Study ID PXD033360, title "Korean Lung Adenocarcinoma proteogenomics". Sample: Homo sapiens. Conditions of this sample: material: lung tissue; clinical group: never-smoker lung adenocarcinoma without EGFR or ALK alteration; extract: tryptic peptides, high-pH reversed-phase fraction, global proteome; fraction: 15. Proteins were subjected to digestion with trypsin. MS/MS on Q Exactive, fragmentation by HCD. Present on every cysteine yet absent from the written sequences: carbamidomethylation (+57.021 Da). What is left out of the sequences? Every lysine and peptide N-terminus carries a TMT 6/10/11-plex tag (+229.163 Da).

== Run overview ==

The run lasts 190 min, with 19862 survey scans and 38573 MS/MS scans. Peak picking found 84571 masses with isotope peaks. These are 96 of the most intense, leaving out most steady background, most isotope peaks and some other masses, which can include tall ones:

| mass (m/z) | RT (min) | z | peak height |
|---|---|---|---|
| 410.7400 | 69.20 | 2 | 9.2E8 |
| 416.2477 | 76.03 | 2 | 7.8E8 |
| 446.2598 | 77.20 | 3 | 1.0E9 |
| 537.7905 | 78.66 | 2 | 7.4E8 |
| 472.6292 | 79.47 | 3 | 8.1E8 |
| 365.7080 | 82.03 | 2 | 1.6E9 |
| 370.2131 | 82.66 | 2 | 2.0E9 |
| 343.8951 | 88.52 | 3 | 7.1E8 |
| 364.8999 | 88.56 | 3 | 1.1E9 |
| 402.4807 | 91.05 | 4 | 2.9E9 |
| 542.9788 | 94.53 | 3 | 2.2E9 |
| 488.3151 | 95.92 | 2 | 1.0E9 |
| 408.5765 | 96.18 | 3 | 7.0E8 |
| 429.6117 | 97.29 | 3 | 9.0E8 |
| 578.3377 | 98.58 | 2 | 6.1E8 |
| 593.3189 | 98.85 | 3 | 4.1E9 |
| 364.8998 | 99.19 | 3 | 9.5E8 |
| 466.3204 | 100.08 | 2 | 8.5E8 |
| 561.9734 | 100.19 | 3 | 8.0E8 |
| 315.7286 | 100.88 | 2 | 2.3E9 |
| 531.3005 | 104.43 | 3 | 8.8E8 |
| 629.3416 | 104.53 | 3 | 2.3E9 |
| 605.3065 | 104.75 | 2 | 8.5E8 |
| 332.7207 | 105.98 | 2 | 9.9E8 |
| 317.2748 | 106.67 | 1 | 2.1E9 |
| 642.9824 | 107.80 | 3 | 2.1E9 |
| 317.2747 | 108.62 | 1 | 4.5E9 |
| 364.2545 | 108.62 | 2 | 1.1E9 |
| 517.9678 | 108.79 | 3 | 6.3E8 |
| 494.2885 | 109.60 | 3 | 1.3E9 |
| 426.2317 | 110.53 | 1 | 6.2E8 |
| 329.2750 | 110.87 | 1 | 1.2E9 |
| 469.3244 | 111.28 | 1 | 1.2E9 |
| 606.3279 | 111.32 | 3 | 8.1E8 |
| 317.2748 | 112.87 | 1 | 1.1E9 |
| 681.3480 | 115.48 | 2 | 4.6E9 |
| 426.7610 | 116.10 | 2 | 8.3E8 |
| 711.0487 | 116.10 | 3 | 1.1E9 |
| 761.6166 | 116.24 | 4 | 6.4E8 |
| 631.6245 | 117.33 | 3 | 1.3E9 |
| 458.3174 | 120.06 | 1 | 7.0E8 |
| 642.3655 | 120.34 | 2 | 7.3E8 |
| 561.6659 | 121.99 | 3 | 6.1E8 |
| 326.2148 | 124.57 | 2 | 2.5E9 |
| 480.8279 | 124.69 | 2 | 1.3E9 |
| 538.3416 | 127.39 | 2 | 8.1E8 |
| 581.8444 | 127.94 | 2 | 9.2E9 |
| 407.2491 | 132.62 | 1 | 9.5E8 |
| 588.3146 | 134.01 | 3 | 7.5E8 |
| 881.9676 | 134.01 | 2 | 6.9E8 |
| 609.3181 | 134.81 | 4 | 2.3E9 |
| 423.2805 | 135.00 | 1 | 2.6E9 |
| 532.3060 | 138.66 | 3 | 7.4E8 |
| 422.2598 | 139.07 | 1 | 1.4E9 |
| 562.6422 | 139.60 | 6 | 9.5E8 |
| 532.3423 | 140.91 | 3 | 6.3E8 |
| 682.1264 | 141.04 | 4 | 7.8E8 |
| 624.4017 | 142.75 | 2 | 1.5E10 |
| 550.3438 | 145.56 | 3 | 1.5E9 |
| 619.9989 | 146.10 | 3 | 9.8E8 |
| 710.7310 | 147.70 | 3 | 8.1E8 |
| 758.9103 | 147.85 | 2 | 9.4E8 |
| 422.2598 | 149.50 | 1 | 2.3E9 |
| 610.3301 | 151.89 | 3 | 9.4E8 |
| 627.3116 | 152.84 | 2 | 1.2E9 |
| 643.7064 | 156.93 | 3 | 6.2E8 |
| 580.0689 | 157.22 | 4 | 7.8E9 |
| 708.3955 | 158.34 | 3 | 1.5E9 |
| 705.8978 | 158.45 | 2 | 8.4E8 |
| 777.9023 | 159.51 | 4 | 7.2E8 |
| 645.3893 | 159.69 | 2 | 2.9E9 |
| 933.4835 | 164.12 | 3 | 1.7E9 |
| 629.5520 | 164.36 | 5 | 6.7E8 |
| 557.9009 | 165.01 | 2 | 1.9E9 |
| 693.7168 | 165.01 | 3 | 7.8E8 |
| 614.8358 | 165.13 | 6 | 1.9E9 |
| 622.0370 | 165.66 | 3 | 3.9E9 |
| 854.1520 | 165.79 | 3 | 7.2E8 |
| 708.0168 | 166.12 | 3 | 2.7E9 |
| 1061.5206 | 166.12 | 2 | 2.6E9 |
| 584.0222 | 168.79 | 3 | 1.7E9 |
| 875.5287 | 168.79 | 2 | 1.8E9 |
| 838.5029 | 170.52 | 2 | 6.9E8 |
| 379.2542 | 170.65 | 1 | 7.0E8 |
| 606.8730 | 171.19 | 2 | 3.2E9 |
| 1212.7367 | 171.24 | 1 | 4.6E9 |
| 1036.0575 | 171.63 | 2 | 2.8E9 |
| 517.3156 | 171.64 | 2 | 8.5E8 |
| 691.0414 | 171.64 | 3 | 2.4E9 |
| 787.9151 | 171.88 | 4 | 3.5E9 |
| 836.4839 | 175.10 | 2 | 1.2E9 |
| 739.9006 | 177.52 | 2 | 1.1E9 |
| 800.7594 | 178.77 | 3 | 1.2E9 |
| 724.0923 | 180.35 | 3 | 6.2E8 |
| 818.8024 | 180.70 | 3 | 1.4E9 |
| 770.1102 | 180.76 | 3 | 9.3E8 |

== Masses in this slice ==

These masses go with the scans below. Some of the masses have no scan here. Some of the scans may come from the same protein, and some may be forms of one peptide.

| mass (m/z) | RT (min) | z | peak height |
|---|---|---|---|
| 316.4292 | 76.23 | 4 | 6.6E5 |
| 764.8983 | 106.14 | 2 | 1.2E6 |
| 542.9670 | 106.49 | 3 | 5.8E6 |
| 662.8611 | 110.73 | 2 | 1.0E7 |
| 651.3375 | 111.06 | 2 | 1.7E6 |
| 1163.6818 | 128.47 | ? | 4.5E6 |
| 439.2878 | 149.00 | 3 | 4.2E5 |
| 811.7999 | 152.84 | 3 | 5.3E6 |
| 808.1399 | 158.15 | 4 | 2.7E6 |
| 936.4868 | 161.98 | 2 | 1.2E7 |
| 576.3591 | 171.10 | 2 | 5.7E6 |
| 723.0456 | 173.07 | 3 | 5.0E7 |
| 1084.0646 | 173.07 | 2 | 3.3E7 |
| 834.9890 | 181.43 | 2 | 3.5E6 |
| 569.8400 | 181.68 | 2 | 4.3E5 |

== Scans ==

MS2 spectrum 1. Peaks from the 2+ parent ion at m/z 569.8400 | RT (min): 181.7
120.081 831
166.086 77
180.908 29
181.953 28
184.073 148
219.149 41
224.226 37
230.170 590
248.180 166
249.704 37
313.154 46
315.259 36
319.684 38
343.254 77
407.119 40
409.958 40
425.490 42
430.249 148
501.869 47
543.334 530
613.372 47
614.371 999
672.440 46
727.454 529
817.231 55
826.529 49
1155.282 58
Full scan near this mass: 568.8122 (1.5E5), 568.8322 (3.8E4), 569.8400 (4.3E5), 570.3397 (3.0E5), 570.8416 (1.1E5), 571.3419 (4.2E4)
Peptide matches:
1. EALAIVFF (99%)
Protein: Amine oxidase [copper-containing] 3 (AOC3, Q16853)
Fragment matches: 166.086 y1; 313.154 y2; 430.249 b2; 543.334 b3; 614.371 b4; 727.454 b5; 826.529 b6; 120.081 imm. F; 230.170 intact tag

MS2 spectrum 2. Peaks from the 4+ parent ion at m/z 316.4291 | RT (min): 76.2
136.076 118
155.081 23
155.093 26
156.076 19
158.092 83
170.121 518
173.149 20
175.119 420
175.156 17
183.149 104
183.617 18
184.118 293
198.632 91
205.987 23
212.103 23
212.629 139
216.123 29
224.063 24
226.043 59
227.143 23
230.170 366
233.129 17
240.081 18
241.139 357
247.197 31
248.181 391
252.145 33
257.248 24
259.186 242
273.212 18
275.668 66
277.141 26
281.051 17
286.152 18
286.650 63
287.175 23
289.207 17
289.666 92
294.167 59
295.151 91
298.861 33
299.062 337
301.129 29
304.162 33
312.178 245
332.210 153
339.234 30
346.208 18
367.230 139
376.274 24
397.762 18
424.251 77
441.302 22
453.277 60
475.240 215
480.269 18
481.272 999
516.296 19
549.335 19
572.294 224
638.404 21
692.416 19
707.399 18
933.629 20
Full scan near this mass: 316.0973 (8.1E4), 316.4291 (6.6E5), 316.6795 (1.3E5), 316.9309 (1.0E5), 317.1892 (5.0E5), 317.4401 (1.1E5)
Peptide matches:
1. HGGPLPYHR (99%)
Protein: Amine oxidase [copper-containing] 3 (AOC3, Q16853) (or a close relative)
Fragment matches: 175.119 y1; 312.178 y2; 475.240 y3; 572.294 y4; 286.650 y4++; 367.230 b1; 184.118 b1++; 424.251 b2; 212.629 b2++; 481.272 b3; 241.139 b3++; 289.666 b4++; 346.208 b5++; 158.092 y1-NH3; 294.167 y2-H2O; 295.151 y2-NH3; 339.234 a1; 453.277 a3; 155.081 int. GP; 212.103 int. GGP; 301.129 int. YH; 136.076 imm. Y; 230.170 intact tag

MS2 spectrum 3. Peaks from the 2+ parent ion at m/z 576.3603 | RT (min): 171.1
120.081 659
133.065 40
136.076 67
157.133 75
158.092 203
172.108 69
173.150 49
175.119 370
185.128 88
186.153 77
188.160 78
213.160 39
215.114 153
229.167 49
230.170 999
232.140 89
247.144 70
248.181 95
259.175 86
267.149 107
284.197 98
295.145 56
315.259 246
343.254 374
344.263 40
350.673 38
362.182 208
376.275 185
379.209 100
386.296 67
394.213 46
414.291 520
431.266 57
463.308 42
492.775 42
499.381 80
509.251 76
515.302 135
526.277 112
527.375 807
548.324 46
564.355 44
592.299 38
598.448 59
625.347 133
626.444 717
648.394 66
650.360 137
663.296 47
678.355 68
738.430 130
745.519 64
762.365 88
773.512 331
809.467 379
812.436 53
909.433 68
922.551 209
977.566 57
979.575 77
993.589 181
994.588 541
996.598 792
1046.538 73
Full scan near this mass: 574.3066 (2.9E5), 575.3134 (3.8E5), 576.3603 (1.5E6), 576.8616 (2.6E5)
Peptide matches:
1. LAIVFFGR (99%)
Protein: Amine oxidase [copper-containing] 3 (AOC3, Q16853)
Fragment matches: 175.119 y1; 232.140 y2; 379.209 y3; 526.277 y4; 625.347 y5; 738.430 y6; 809.467 y7; 343.254 b1; 414.291 b2; 527.375 b3; 626.444 b4; 773.512 b5; 158.092 y1-NH3; 215.114 y2-NH3; 362.182 y3-NH3; 509.251 y4-NH3; 315.259 a1; 386.296 a2; 499.381 a3; 598.448 a4; 745.519 a5; 157.133 int. AI-CO; 185.128 int. AI; 213.160 int. IV; 247.144 int. VF; 267.149 int. FF-CO; 284.197 int. AIV; 295.145 int. FF; 394.213 int. VFF; 431.266 int. AIVF; 120.081 imm. F; 230.170 intact tag

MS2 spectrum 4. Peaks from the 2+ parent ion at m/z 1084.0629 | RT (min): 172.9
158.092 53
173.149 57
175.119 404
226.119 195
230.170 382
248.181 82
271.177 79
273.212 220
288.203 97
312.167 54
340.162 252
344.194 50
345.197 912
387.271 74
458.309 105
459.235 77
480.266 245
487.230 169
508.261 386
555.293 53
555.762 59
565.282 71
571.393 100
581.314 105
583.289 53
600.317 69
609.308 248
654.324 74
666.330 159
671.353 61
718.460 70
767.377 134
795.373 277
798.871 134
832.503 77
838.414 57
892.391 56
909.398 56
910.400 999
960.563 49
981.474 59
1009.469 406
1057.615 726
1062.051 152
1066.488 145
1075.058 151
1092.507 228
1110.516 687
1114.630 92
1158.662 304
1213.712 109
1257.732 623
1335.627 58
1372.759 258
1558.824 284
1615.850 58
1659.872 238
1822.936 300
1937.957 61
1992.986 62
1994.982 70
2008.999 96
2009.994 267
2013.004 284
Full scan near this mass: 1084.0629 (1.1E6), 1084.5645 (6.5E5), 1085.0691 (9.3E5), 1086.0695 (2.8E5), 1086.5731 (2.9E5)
Peptide matches:
1. DYTGEDVTPQNFLAVLR (99%)
Protein: Legumain (LGMN, Q99538)
Fragment matches: 175.119 y1; 288.203 y2; 387.271 y3; 458.309 y4; 571.393 y5; 718.460 y6; 832.503 y7; 960.563 y8; 1057.615 y9; 1158.662 y10; 1257.732 y11; 1372.759 y12; 1558.824 y14; 1659.872 y15; 1822.936 y16; 345.197 b1; 508.261 b2; 609.308 b3; 666.330 b4; 795.373 b5; 910.400 b6; 1009.469 b7; 1110.516 b8; 1335.627 b10; 158.092 y1-NH3; 271.177 y2-NH3; 892.391 b6-H2O; 1092.507 b8-H2O; 480.266 a2; 581.314 a3; 767.377 a5; 981.474 a7; 1075.058 p-H2O++; 226.119 int. PQ; 340.162 int. PQN; 487.230 int. PQNF; 600.317 int. PQNFL; 671.353 int. PQNFLA; 230.170 intact tag

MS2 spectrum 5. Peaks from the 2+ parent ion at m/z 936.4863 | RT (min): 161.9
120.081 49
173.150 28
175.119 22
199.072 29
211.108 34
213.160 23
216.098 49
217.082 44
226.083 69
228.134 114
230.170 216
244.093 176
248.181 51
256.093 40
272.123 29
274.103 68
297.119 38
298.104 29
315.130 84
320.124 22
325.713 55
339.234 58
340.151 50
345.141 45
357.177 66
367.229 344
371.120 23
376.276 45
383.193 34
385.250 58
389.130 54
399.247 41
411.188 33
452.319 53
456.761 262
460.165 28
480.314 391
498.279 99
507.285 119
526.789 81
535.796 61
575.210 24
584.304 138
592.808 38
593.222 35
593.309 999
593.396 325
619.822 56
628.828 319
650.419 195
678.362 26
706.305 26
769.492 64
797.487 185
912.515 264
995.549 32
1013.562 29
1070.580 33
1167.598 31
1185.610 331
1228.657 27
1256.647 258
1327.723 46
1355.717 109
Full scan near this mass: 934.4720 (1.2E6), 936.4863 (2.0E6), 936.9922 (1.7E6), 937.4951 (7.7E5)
Peptide matches:
1. HILGFDTGDAVLNEAA (99%)
Protein: RNA transcription, translation and transport factor protein (RTRAF, Q9Y224)
Fragment matches: 367.229 b1; 480.314 b2; 593.396 b3; 650.419 b4; 797.487 b5; 912.515 b6; 1013.562 b7; 1070.580 b8; 535.796 b8++; 1185.610 b9; 593.309 b9++; 1256.647 b10; 628.828 b10++; 1355.717 b11; 678.362 b11++; 272.123 y3-H2O; 995.549 b7-H2O; 526.789 b8-H2O++; 1167.598 b9-H2O; 584.304 b9-H2O++; 619.822 b10-H2O++; 339.234 a1; 452.319 a2; 769.492 a5; 1228.657 a10; 1327.723 a11; 199.072 int. DT-H2O; 213.160 int. VL; 216.098 int. NE-CO; 217.082 int. DT; 226.083 int. NE-H2O; 228.134 int. LN; 244.093 int. NE; 256.093 int. DTG-H2O; 274.103 int. DTG; 297.119 int. NEA-H2O; 315.130 int. NEA; 320.124 int. GFD; 345.141 int. TGDA; 357.177 int. LNE; 389.130 int. DTGD; 120.081 imm. F; 230.170 intact tag

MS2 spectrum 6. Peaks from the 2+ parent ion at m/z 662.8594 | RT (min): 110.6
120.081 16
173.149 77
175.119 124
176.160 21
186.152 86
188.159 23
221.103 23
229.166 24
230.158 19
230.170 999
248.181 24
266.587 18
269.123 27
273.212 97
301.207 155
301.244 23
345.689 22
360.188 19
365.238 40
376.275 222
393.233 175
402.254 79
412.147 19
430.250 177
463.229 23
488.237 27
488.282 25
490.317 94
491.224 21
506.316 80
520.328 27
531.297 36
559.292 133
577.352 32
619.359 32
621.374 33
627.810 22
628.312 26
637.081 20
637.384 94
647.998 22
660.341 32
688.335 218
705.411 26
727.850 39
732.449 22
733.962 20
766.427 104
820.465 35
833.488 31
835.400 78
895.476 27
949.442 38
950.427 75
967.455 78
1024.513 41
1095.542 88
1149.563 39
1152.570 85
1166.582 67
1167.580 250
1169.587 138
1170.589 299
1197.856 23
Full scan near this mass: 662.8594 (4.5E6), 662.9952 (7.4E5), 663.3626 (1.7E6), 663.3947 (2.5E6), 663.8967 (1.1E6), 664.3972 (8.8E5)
Peptide matches:
1. AEEEFNK (99%)
Protein: Bridging integrator 2 (BIN2, Q9UBW5)
Fragment matches: 376.275 y1; 490.317 y2; 637.384 y3; 766.427 y4; 895.476 y5; 1024.513 y6; 301.207 b1; 430.250 b2; 559.292 b3; 688.335 b4; 835.400 b5; 949.442 b6; 273.212 a1; 402.254 a2; 531.297 a3; 660.341 a4; 120.081 imm. F; 230.170 intact tag
Further peaks fit a co-eluting peptide: YLAQTSGK/2 at m/z 663.39, with 506.316 b2; 520.328 y3; 577.352 b3; 621.374 y4; 705.411 b4

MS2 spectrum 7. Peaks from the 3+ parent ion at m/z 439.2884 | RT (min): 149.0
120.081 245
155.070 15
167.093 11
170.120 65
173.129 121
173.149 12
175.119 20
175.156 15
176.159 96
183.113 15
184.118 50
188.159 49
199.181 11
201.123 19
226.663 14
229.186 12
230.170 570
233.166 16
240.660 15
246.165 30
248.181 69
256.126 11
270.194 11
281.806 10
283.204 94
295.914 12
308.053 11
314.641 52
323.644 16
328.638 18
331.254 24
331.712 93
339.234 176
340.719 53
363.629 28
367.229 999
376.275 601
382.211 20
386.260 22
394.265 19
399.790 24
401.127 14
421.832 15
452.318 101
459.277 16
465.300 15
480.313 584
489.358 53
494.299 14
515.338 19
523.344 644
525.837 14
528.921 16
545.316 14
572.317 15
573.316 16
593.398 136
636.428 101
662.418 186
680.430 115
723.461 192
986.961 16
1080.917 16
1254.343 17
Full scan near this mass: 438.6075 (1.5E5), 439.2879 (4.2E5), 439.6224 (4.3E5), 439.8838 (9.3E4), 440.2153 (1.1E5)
Peptide matches:
1. HLLSLFK (99%)
Protein: Scinderin (SCIN, Q9Y6U3)
Fragment matches: 376.275 y1; 523.344 y2; 636.428 y3; 723.461 y4; 367.229 b1; 184.118 b1++; 480.313 b2; 240.660 b2++; 593.398 b3; 680.430 b4; 340.719 b4++; 662.418 b4-H2O; 331.712 b4-H2O++; 339.234 a1; 452.318 a2; 173.129 int. LS-CO; 183.113 int. LS-H2O; 201.123 int. LS; 120.081 imm. F; 230.170 intact tag

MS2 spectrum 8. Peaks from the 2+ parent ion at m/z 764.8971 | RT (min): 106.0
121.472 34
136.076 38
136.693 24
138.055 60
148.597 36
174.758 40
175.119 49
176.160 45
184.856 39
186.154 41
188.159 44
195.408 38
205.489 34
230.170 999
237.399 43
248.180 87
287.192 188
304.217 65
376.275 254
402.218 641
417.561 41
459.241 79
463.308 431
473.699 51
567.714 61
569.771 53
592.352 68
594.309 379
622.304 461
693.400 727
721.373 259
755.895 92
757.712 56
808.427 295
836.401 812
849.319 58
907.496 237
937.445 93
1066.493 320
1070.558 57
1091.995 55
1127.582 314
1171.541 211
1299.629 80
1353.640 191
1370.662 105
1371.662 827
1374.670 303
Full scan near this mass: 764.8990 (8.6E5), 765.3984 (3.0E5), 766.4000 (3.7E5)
Peptide matches:
1. GDGYVDTESK (99%)
Protein: Selenoprotein W (SELENOW, P63302)
Fragment matches: 376.275 y1; 463.308 y2; 592.352 y3; 693.400 y4; 808.427 y5; 907.496 y6; 1070.558 y7; 1127.582 y8; 287.192 b1; 402.218 b2; 459.241 b3; 622.304 b4; 721.373 b5; 836.401 b6; 937.445 b7; 1066.493 b8; 594.309 a4; 755.895 p-H2O++; 136.076 imm. Y; 230.170 intact tag

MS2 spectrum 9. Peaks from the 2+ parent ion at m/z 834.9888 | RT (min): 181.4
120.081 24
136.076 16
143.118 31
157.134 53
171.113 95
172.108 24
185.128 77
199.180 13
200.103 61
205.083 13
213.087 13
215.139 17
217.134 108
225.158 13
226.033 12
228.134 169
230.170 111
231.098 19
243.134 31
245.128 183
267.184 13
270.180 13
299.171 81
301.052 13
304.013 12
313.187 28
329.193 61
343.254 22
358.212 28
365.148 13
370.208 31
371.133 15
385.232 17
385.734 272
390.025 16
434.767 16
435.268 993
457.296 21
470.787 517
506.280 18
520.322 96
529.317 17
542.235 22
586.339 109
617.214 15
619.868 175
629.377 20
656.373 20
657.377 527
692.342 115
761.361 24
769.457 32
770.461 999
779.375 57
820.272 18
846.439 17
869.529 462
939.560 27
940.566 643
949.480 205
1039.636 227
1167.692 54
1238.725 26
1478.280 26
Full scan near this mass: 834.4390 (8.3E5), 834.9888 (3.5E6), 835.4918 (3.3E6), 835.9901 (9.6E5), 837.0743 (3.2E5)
Peptide matches:
1. INEAIVAVQAIIAD (99%)
Protein: RNA transcription, translation and transport factor protein (RTRAF, Q9Y224)
Fragment matches: 205.083 y2; 343.254 b1; 457.296 b2; 586.339 b3; 657.377 b4; 770.461 b5; 869.529 b6; 940.566 b7; 1039.636 b8; 1167.692 b9; 1238.725 b10; 629.377 a4; 143.118 int. VA-CO; 157.134 int. AI-CO; 171.113 int. VA; 172.108 int. QA-CO; 185.128 int. AI; 200.103 int. QA; 228.134 int. VQ; 270.180 int. VAV; 299.171 int. AVQ; 313.187 int. QAI; 370.208 int. AVQA; 230.170 intact tag

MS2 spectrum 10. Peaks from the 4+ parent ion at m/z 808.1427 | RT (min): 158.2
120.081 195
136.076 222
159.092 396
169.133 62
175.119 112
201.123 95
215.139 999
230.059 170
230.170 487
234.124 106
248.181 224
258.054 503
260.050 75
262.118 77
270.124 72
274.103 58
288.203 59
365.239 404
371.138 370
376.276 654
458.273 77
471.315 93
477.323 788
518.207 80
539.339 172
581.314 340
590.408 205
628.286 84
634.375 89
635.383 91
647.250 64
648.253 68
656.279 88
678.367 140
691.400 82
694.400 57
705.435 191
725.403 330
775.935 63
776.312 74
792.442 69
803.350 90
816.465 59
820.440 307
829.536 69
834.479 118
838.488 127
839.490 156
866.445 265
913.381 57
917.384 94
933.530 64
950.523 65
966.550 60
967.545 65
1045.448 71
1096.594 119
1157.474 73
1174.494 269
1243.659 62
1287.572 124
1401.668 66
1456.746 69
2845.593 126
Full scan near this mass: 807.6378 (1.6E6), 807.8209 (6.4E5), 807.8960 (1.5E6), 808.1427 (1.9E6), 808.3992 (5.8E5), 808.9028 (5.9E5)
Peptide matches:
1. STYLGDWYSVNWM[Oxidation]EDSDVEDLTK at M+2 (70%)
2. STYLGDWYSVNW[Oxidation]MEDSDVEDLTK at M+2 (10%)
These differ only in where the modification sits.
Protein: Legumain (LGMN, Q99538), if the peptide is right
Fragment matches for the leading candidate: 376.276 y1; 477.323 y2; 590.408 y3; 705.435 y4; 834.479 y5; 581.314 b3; 694.400 b4; 866.445 b6; 816.465 y5-H2O; 458.273 y6-H2O++; 136.076 imm. Y; 159.092 imm. W; 230.170 intact tag

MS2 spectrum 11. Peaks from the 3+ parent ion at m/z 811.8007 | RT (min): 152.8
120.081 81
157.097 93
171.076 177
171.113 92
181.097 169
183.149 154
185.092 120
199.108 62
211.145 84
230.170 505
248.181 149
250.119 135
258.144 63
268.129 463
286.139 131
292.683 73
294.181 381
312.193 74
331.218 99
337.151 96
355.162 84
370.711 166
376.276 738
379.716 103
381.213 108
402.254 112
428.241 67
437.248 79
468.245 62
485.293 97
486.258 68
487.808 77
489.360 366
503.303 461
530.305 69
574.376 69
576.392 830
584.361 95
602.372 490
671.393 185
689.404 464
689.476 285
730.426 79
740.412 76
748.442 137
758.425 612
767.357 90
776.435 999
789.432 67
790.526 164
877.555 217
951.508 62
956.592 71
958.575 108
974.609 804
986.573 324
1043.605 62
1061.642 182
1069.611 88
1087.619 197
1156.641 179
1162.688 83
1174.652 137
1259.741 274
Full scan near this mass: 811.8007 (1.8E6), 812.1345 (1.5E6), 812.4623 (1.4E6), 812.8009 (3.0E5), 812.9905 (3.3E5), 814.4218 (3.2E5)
Peptide matches:
1. TATVSSPLTSPTSPSTLSLK (99%)
Protein: Bridging integrator 2 (BIN2, Q9UBW5)
Fragment matches: 376.276 y1; 489.360 y2; 576.392 y3; 689.476 y4; 790.526 y5; 877.555 y6; 974.609 y7; 487.808 y7++; 1061.642 y8; 1162.688 y9; 1259.741 y10; 331.218 b1; 402.254 b2; 503.303 b3; 602.372 b4; 689.404 b5; 776.435 b6; 986.573 b8; 1087.619 b9; 1174.652 b10; 956.592 y7-H2O; 485.293 b3-H2O; 584.361 b4-H2O; 671.393 b5-H2O; 758.425 b6-H2O; 1069.611 b9-H2O; 1156.641 b10-H2O; 574.376 a4; 748.442 a6; 958.575 a8; 157.097 int. SP-CO; 171.113 int. PT-CO; 181.097 int. PT-H2O; 183.149 int. PL-CO; 185.092 int. SP; 199.108 int. PT; 211.145 int. PL; 268.129 int. TSP-H2O; 286.139 int. TSP; 294.181 int. PLT-H2O; 312.193 int. PLT; 486.258 int. PSTLS; 230.170 intact tag

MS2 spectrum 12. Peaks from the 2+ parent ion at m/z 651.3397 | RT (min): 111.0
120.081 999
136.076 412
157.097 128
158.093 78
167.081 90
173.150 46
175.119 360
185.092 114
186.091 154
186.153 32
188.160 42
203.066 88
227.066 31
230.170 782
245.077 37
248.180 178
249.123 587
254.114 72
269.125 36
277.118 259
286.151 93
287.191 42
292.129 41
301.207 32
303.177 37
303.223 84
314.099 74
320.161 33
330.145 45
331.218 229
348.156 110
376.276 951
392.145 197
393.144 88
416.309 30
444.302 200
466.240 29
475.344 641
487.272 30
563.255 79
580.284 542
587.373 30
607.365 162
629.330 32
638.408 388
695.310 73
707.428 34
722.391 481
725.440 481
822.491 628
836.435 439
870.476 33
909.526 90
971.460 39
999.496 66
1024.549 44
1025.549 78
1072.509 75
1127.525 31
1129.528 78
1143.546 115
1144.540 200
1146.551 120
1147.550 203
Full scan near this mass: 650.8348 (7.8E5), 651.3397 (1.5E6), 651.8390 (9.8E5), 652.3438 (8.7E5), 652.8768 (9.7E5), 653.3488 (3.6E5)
Peptide matches:
1. TLYDNYQR (99%)
Protein: Amyloid beta A4 precursor protein-binding family B member 1-interacting protein (APBB1IP, Q7Z5R6)
Fragment matches: 175.119 y1; 303.177 y2; 466.240 y3; 580.284 y4; 695.310 y5; 348.156 y5++; 971.460 y7; 331.218 b1; 444.302 b2; 607.365 b3; 722.391 b4; 836.435 b5; 999.496 b6; 158.093 y1-NH3; 286.151 y2-NH3; 563.255 y4-NH3; 303.223 a1; 416.309 a2; 136.076 imm. Y; 230.170 intact tag

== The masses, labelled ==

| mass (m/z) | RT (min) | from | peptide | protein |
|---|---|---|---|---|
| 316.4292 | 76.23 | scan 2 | HGGPLPYHR | AOC3 (or a close relative) |
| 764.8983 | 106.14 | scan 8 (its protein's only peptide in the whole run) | GDGYVDTESK | SELENOW (rests on one peptide) |
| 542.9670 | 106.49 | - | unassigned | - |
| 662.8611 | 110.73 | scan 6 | AEEEFNK | BIN2 |
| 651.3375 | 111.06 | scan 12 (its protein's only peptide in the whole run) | TLYDNYQR | APBB1IP (rests on one peptide) |
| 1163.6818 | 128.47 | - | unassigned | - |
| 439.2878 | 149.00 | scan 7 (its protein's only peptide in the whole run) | HLLSLFK | SCIN (rests on one peptide) |
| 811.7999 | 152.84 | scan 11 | TATVSSPLTSPTSPSTLSLK | BIN2 |
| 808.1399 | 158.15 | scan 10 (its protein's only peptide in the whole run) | STYLGDWYSVNWM[Oxidation]EDSDVEDLTK at M+2 (uncertain) | LGMN, if the peptide is right (rests on one peptide) |
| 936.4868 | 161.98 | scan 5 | HILGFDTGDAVLNEAA | RTRAF |
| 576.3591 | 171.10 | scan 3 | LAIVFFGR | AOC3 |
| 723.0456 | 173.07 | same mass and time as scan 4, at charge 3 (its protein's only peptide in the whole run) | DYTGEDVTPQNFLAVLR | LGMN (rests on one peptide) |
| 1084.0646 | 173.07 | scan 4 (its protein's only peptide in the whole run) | DYTGEDVTPQNFLAVLR | LGMN (rests on one peptide) |
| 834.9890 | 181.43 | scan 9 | INEAIVAVQAIIAD | RTRAF |
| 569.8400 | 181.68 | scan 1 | EALAIVFF | AOC3 |

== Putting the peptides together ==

- Scans 1, 2 and 3: 3 peptides of Amine oxidase [copper-containing] 3 (AOC3, Q16853). These scans cover residues 123-132 and 160-168 of its 763 residues. 1 of the peptides could also come from a close relative.
- Scans 5 and 9: 2 peptides of RNA transcription, translation and transport factor protein (RTRAF, Q9Y224). These scans cover residues 186-201 and 219-232 of its 244 residues.
- Scans 6 and 11: 2 peptides of Bridging integrator 2 (BIN2, Q9UBW5). These scans cover residues 173-179 and 268-287 of its 565 residues.